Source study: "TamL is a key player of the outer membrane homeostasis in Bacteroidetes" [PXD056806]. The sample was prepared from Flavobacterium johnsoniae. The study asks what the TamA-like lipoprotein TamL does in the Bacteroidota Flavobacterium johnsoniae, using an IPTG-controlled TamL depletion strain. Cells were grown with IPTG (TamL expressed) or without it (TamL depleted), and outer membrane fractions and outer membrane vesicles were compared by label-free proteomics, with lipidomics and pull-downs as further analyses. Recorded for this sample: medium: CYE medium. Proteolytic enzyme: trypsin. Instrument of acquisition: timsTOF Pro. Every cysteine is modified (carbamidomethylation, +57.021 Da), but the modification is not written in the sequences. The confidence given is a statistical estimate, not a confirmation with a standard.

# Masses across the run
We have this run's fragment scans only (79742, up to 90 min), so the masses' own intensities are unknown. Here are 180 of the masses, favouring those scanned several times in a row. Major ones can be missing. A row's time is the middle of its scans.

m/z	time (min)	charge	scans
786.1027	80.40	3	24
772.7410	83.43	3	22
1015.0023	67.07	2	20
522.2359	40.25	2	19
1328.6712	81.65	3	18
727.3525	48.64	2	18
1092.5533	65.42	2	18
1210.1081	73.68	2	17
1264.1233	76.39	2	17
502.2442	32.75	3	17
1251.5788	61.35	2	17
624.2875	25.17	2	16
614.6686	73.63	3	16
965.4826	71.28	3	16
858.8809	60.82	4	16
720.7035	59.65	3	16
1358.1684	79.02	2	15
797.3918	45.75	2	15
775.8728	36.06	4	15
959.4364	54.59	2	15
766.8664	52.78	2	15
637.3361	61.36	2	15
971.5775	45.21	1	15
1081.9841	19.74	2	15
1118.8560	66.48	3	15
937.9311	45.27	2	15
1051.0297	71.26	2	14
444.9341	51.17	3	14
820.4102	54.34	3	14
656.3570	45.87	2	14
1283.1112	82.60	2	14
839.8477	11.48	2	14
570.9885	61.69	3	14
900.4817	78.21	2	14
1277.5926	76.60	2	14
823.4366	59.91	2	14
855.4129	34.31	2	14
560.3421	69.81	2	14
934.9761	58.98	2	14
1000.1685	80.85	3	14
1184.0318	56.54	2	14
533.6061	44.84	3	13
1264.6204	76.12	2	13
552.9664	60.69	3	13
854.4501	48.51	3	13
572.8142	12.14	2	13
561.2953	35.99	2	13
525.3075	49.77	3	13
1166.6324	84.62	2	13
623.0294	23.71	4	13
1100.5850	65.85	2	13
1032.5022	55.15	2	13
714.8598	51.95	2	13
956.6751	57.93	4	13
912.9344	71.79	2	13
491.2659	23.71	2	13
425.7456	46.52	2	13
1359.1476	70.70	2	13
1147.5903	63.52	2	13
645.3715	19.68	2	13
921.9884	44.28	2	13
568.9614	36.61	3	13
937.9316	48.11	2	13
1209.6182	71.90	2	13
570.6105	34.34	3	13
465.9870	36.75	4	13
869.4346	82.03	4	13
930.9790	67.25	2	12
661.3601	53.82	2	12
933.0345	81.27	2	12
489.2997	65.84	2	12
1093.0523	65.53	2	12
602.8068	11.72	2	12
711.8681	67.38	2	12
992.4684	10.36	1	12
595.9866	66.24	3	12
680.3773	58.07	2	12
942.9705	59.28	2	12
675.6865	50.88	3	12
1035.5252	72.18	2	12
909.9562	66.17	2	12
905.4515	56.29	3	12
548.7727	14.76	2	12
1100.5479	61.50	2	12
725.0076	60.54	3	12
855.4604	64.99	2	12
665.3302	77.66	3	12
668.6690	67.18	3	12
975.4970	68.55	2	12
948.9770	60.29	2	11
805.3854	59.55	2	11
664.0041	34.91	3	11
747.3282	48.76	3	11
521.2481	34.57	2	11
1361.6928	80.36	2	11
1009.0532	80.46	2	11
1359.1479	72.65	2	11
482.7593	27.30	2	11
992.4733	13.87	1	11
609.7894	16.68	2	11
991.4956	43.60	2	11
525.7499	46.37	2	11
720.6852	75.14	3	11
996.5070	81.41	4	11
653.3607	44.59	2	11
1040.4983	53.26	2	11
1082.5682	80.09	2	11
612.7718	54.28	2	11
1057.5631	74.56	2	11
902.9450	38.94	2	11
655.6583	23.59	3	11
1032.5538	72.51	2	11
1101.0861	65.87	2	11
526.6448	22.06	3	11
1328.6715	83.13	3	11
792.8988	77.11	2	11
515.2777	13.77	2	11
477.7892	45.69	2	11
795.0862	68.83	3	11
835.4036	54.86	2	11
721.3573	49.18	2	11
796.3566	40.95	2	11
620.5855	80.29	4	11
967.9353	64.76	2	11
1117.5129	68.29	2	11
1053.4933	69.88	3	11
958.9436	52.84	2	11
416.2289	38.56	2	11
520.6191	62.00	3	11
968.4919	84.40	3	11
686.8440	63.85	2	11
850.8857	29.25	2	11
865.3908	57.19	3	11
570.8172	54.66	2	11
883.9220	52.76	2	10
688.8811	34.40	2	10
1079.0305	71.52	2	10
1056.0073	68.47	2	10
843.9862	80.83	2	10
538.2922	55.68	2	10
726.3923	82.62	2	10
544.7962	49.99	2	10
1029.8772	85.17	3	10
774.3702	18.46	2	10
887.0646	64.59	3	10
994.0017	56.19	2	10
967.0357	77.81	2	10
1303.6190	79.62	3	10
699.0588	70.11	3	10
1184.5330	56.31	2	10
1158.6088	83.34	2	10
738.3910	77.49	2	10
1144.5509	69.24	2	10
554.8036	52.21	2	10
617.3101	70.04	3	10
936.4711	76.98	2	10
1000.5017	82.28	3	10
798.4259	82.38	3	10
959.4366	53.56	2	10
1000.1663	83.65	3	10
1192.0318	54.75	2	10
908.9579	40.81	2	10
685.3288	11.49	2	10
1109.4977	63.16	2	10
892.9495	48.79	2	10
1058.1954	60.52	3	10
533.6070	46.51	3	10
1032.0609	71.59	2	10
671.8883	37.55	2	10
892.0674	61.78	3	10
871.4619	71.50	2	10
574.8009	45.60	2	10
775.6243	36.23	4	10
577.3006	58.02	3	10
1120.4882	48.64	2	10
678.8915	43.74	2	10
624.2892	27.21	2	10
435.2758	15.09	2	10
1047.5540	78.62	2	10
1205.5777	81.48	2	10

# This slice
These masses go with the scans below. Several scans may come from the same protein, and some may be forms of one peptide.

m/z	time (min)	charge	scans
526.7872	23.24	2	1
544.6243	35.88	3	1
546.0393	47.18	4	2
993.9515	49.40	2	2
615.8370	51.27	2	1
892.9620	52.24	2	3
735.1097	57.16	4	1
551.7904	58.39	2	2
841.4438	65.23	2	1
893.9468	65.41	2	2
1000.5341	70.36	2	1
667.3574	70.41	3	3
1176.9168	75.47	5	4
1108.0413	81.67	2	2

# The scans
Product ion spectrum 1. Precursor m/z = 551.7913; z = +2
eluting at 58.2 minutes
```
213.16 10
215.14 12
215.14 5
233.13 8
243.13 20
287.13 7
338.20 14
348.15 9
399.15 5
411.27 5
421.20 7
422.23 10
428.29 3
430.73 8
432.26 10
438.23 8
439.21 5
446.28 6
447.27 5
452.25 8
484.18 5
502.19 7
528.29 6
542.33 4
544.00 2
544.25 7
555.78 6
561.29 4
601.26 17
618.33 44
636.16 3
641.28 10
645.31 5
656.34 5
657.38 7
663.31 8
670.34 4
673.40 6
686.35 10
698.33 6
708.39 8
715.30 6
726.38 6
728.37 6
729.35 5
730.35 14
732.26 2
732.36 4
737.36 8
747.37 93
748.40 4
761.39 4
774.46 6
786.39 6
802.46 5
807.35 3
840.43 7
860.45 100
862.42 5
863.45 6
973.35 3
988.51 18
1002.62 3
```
Fragment matches: y3 = 432.26 | y5 = 618.33 | y6 = 747.37 | y7 = 860.45 | y7^2+ = 430.73 | b2 = 243.13 | y6-H2O = 729.35 | y6-NH3 = 730.35 | b3-H2O = 338.20 | a2 = 215.14
Proposed peptide: ELLEGEWVK, high

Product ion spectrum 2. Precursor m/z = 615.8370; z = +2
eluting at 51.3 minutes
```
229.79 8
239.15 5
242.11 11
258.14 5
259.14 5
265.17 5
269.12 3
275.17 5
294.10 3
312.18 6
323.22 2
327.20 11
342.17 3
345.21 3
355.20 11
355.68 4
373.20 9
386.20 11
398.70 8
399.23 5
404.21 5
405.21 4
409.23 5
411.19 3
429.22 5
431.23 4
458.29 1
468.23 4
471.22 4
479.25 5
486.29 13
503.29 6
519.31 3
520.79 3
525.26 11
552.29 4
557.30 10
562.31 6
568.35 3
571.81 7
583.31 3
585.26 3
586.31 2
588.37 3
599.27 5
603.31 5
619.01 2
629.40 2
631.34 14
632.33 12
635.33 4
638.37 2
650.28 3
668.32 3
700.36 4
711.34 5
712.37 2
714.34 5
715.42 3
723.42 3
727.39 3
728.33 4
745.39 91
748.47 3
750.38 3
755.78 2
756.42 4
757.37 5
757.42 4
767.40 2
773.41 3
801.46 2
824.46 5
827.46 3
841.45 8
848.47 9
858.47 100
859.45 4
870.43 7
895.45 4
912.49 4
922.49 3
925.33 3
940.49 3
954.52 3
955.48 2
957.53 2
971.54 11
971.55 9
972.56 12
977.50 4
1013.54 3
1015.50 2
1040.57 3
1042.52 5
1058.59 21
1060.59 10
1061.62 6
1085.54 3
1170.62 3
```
Fragment matches: y2 = 275.17 | y3 = 404.21 | y5 = 631.34 | y6 = 745.39 | y7 = 858.47 | y8 = 971.55 | y9 = 1058.59 | b4 = 373.20 | b5 = 486.29 | b8 = 827.46 | y2-NH3 = 258.14 | y3-H2O = 386.20 | y7-NH3 = 841.45 | y8-NH3 = 954.52 | y9-H2O = 1040.57 | y9-H2O^2+ = 520.79 | y10-NH3^2+ = 571.81 | b3-H2O = 242.11 | b4-H2O = 355.20 | b6-NH3 = 583.31 | a4 = 345.21 | int(NNLE) = 471.22
Proposed peptide: ATSLLNNLEQK, very high

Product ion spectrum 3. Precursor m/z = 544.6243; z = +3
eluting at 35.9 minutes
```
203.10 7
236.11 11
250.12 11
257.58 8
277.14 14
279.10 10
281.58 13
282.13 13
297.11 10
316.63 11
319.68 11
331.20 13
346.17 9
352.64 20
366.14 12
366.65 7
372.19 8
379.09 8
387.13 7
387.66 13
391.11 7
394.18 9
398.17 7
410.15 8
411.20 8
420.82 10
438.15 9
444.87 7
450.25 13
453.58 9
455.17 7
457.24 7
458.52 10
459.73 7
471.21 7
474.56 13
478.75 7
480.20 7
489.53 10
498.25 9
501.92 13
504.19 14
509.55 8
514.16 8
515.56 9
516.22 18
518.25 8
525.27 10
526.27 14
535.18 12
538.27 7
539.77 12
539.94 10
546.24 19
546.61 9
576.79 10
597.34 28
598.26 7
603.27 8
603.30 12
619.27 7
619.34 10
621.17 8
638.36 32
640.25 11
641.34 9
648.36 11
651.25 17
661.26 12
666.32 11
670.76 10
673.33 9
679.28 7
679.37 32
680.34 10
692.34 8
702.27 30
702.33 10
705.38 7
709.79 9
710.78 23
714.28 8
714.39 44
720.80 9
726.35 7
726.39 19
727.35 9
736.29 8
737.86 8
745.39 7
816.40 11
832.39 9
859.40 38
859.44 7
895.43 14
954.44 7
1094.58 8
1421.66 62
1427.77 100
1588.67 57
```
Fragment matches: y3 = 331.20 | y5 = 525.27 | y6 = 638.36 | y6^2+ = 319.68 | y10 = 1094.58 | y11^2+ = 597.34 | y13 = 1427.77 | y13^2+ = 714.39 | b5 = 538.27 | b8 = 895.43 | y4-H2O = 450.25 | y13-H2O^2+ = 705.38 | b6-H2O = 648.36
Proposed peptide: GFAYVKDNVIGHPSK, very high

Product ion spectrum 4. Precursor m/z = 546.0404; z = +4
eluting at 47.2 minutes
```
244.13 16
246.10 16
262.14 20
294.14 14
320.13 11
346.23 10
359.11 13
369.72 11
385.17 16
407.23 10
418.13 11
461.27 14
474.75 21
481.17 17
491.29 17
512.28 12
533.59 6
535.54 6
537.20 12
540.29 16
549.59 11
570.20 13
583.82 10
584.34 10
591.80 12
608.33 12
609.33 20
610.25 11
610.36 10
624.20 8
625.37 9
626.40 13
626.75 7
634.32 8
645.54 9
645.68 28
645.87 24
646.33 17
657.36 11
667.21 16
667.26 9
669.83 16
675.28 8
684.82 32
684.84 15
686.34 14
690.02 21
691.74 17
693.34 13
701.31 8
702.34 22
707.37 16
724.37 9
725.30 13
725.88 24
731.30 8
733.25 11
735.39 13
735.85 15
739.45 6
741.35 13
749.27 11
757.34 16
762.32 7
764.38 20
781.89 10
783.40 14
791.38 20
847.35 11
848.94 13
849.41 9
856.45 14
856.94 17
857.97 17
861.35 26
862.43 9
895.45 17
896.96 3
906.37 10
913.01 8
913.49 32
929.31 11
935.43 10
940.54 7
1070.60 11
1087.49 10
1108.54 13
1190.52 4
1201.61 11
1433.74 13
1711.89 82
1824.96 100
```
Fragment matches: y2 = 262.14 | y4 = 512.28 | y5 = 625.37 | y6^2+ = 369.72 | y8^2+ = 491.29 | y12^2+ = 764.38 | y14 = 1711.89 | y14^2+ = 856.45 | y15 = 1824.96 | y17^3+ = 690.02 | y2-H2O = 244.13 | y5-NH3 = 608.33 | y9-NH3^2+ = 540.29 | y13-NH3^2+ = 791.38
Proposed peptide: IDQIIADCRDDKIILHDK, very high

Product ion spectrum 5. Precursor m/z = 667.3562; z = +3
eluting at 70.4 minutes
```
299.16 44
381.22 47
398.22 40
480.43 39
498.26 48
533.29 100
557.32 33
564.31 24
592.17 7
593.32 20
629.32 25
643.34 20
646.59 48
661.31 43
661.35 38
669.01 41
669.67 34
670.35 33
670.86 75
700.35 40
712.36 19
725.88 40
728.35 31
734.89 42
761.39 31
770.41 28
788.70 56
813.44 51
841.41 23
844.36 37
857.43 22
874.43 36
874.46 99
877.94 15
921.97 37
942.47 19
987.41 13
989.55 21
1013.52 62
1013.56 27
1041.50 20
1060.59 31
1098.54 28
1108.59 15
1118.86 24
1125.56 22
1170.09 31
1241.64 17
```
Fragment matches: y5 = 533.29 | y6 = 661.35 | y8 = 874.46 | b6 = 700.35 | b7 = 813.44 | b8 = 942.47 | b9 = 1013.52 | b12^2+ = 670.35 | y6-H2O = 643.34 | y8-NH3 = 857.43 | b7-H2O^2+ = 398.22 | b9-H2O^2+ = 498.26 | b10-H2O = 1108.59 | b13-NH3^2+ = 725.88
Proposed peptide: EALKEEIEAINVQLSEGK, high

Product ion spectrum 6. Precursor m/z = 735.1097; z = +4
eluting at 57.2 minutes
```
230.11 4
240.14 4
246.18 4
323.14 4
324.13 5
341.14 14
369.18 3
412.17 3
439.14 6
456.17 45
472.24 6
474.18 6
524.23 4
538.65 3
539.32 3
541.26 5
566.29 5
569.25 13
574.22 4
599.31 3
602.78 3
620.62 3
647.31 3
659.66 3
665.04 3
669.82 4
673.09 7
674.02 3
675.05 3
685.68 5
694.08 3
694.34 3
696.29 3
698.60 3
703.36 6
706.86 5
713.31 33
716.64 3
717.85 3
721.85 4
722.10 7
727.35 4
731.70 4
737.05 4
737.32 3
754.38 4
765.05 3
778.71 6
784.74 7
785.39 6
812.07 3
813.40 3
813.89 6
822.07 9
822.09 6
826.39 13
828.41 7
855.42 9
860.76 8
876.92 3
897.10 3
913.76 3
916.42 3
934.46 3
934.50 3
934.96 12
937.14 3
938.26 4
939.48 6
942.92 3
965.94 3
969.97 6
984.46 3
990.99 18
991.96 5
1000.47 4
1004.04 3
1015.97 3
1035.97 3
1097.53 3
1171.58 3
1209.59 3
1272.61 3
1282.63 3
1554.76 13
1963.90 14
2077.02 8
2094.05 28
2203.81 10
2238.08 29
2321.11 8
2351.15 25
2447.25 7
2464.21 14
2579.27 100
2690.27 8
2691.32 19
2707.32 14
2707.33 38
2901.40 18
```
Fragment matches: none
Proposed peptide: not identified

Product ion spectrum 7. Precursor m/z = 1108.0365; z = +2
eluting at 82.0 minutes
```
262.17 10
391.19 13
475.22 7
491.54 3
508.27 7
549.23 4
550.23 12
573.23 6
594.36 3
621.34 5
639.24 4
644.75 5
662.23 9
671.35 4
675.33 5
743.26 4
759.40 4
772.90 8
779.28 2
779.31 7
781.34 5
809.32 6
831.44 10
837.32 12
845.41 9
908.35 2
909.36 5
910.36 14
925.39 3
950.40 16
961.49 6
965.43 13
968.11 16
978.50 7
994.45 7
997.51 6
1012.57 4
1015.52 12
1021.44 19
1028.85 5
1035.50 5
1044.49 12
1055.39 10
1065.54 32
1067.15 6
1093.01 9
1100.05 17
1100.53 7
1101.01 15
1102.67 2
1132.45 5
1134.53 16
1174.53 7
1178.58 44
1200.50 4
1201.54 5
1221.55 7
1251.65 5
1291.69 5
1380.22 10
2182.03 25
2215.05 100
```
Fragment matches: y5 = 671.35 | y7 = 845.41 | y9 = 1015.52 | y9^2+ = 508.27 | y10 = 1178.58 | y11 = 1291.69 | b5 = 549.23 | y9-H2O = 997.51 | parent = 2215.05
Proposed peptide: GDYNVNNFIYGLSSYIGYR, high

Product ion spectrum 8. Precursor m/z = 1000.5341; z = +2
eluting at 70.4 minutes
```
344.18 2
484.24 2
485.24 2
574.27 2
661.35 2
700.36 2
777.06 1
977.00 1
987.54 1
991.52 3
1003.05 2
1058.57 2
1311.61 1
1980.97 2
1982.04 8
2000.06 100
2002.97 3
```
Fragment matches: y6 = 661.35 | y9 = 987.54 | y10 = 1058.57 | b6 = 700.36 | parent-H2O^2+ = 991.52 | parent = 2000.06
Proposed peptide: EALKEEIEAINVQLSEGK, low

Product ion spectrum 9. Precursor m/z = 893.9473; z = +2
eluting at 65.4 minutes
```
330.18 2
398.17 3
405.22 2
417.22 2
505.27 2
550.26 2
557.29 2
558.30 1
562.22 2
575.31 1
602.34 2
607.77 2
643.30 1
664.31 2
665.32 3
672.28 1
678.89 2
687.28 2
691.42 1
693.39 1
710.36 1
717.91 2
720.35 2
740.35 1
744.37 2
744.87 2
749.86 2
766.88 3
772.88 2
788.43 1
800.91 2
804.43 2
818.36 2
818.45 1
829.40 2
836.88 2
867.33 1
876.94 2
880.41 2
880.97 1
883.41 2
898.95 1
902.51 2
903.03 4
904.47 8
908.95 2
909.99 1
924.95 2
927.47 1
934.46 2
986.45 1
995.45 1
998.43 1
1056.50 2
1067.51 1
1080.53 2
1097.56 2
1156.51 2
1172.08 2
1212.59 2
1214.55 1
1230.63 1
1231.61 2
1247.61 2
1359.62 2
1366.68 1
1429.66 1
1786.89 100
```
Fragment matches: y5 = 575.31 | y8 = 904.47 | y11 = 1359.62 | y12^2+ = 744.37 | y13^2+ = 800.91 | b5 = 557.29 | b6 = 720.35 | b7 = 883.41 | b10 = 1212.59 | y12^2+ M+1 = 744.87
Proposed peptide: GEIKEYYSELTDIAR, high

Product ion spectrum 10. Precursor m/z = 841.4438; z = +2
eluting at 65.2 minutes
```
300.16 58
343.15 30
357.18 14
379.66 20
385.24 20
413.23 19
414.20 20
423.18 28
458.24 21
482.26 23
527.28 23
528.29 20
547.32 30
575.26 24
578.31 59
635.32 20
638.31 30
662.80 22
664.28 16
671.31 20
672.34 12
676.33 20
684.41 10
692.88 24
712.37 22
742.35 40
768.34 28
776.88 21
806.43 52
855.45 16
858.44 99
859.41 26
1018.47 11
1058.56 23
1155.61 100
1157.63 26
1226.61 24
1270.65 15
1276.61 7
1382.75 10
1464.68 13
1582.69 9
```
Fragment matches: y4 = 458.24 | y6 = 672.34 | y8 = 858.44 | y10 = 1058.56 | y11 = 1155.61 | y11^2+ = 578.31 | y12^2+ = 635.32 | y13 = 1382.75 | b3 = 300.16 | b4 = 413.23 | b5 = 527.28 | b8-H2O = 806.43
Proposed peptide: AIDINPSISVVDEPGR, high

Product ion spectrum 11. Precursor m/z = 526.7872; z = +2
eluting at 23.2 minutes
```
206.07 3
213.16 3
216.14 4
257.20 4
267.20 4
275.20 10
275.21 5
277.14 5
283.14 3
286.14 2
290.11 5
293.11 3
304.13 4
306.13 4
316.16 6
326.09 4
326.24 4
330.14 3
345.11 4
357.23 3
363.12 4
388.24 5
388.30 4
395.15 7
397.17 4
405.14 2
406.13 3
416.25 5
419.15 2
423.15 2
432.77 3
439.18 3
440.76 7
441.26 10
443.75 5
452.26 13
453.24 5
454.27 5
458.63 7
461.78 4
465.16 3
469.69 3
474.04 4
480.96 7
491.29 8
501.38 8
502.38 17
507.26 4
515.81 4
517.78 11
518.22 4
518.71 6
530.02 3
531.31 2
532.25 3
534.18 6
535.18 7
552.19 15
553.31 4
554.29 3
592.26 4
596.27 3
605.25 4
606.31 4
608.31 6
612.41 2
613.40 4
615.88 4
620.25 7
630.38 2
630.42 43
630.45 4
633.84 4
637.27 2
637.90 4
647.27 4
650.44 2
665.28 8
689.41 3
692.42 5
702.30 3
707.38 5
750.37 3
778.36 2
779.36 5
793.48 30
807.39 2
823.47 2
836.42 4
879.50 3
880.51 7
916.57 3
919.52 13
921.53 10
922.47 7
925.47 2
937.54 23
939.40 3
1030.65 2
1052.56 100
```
Fragment matches: y2 = 275.21 | y3 = 388.30 | y4 = 501.38 | y5 = 630.42 | y6 = 793.48 | y7 = 880.51 | y7^2+ = 440.76 | y8 = 937.54 | b4 = 423.15 | b5 = 552.19 | b6 = 665.28 | b7 = 778.36 | y2-H2O = 257.20 | y5-H2O = 612.41 | y5-NH3 = 613.40 | y6-H2O^2+ = 388.24 | y8-H2O = 919.52 | b4-H2O = 405.14 | b5-H2O = 534.18 | b6-H2O = 647.27 | a7 = 750.37 | parent-H2O^2+ = 517.78 | parent = 1052.56
Proposed peptide: DGSYELIKK, very high

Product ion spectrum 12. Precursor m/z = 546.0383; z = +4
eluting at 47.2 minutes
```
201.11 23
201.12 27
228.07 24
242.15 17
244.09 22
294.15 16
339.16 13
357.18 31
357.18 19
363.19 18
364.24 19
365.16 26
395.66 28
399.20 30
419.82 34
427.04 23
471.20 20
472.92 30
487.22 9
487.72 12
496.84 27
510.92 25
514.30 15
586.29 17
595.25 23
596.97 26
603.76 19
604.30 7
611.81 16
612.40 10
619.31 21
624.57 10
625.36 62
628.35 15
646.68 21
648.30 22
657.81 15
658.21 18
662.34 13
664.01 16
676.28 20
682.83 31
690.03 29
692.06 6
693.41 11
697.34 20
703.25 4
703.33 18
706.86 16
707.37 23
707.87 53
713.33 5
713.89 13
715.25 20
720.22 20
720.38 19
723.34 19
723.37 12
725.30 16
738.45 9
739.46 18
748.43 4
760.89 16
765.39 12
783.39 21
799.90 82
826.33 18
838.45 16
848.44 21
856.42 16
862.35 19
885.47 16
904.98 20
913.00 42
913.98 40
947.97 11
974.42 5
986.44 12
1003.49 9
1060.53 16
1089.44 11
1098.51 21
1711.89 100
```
The same precursor as scan 4 and at about the same time. Shared peaks include that scan's y5, y14 and y17^3+.
Fragment matches: y3 = 399.20 | y5 = 625.36 | y6 = 738.45 | y11^2+ = 706.86 | y13^2+ = 799.90 | y14 = 1711.89 | y15^2+ = 913.00 | y17^3+ = 690.03 | b3 = 357.18 | b3-H2O = 339.16 | b12-H2O^2+ = 713.33 | a2 = 201.12 | int(ILH) = 364.24
Proposed peptide: IDQIIADCRDDKIILHDK, high

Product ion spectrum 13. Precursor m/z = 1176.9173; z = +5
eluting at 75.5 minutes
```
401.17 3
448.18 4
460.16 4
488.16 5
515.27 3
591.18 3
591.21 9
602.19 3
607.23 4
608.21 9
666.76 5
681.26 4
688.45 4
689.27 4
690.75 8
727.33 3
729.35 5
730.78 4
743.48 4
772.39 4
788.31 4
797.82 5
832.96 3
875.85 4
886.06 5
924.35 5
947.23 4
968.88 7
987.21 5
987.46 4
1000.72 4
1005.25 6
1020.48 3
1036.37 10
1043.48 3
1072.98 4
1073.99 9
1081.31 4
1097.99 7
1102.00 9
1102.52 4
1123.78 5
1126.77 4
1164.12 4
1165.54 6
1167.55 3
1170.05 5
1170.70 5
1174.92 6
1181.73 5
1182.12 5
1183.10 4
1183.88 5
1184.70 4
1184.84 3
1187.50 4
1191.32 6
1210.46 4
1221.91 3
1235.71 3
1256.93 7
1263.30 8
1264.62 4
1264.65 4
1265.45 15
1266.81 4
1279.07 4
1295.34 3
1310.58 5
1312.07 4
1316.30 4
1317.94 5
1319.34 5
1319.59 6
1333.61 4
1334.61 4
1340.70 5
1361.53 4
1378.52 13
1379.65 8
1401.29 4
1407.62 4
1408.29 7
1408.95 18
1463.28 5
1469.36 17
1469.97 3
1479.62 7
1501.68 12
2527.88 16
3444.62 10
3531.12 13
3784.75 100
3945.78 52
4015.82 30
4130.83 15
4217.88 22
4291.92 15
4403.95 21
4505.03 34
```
Fragment matches: none
Proposed peptide: no peptide assigned

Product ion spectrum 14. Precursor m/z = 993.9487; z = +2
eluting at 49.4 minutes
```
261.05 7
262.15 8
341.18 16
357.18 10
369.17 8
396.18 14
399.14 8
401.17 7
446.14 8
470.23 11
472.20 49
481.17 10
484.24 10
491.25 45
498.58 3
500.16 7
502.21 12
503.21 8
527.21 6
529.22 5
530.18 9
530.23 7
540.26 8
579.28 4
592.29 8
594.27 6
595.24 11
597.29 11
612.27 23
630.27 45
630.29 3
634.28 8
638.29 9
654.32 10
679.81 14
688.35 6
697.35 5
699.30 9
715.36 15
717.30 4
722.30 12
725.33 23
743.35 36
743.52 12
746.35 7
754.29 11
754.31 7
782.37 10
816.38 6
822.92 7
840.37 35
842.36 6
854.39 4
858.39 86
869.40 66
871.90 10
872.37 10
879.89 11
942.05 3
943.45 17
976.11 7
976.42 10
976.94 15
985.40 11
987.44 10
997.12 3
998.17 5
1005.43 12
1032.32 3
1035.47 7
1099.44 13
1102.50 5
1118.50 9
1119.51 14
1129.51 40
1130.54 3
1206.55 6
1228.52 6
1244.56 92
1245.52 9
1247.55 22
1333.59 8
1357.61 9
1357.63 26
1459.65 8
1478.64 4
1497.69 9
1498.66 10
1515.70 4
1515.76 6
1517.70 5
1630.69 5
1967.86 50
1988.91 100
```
Fragment matches: y4 = 491.25 | y5 = 654.32 | y6 = 782.37 | y7 = 869.40 | y9 = 1129.51 | y10 = 1244.56 | y11 = 1357.63 | y13 = 1515.70 | y15^2+ = 879.89 | b3 = 357.18 | b4 = 472.20 | b5 = 529.22 | b6 = 630.27 | b7 = 743.35 | b8 = 858.39 | b10 = 1118.50 | b12 = 1333.59 | y13-H2O = 1497.69 | y13-NH3 = 1498.66 | b6-H2O = 612.27 | b7-H2O = 725.33 | b8-H2O = 840.37 | b13-H2O = 1478.64 | a7 = 715.36
Proposed peptide: LDQDGTLDPYSQYTENK, very high

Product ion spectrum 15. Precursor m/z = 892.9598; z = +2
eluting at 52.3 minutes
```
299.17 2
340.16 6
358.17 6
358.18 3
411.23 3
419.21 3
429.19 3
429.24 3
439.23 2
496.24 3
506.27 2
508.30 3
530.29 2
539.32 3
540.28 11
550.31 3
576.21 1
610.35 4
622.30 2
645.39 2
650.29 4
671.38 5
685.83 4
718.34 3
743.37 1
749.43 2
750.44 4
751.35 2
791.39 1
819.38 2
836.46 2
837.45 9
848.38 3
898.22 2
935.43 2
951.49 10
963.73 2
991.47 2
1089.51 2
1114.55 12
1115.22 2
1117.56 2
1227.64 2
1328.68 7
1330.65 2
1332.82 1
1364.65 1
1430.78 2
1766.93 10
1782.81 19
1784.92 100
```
Fragment matches: y6 = 749.43 | y7 = 836.46 | y8 = 951.49 | y9 = 1114.55 | y10 = 1227.64 | y11 = 1328.68 | b4 = 358.18 | b7 = 671.38 | b4-H2O = 340.16 | b5-H2O = 439.23 | b6-H2O = 540.28 | b13-NH3 = 1364.65 | parent = 1784.92
Proposed peptide: NVGSVTLYDSPTFTKR, high

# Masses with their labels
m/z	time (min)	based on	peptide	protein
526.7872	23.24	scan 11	DGSYELIKK	Protein BatD (A5FM10)
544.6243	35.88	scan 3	GFAYVKDNVIGHPSK	Protein BatD (A5FM10)
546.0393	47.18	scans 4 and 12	IDQIIADCRDDKIILHDK	nuoE
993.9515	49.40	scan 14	LDQDGTLDPYSQYTENK	Uncharacterized protein (A5FJ27)
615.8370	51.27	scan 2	ATSLLNNLEQK	Protein BatD (A5FM10)
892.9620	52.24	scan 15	NVGSVTLYDSPTFTKR	Peptidase S41, subfamily S41A unassigned peptidases (A5FNT1)
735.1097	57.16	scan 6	not assigned	-
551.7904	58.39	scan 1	ELLEGEWVK	Protein BatD (A5FM10)
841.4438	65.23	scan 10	AIDINPSISVVDEPGR	Uncharacterized protein (A5FJ27)
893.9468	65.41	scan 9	GEIKEYYSELTDIAR	Protein BatD (A5FM10)
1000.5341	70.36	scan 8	EALKEEIEAINVQLSEGK (uncertain)	Outer membrane protein beta-barrel domain-containing protein (A5FIZ8), if the peptide is right
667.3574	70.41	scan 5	EALKEEIEAINVQLSEGK	Outer membrane protein beta-barrel domain-containing protein (A5FIZ8)
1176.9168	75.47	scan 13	not assigned	-
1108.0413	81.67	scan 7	GDYNVNNFIYGLSSYIGYR	Outer membrane protein beta-barrel domain-containing protein (A5FIZ8)

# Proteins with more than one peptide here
- Scans 1, 2, 3, 9 and 11: 5 peptides of Protein BatD (Fjoh_0718, A5FM10). These scans cover residues 76-84, 187-197, 203-217 and 356-379 of its 543 residues.
- Scans 5 and 7: 2 peptides of Outer membrane protein beta-barrel domain-containing protein (Fjoh_1789, A5FIZ8). These scans cover residues 45-62 and 291-309 of its 342 residues. Scan 8 may belong here too.
- Scans 10 and 14: 2 peptides of Uncharacterized protein (Fjoh_1765, A5FJ27). These scans cover residues 602-617 and 712-728 of its 808 residues.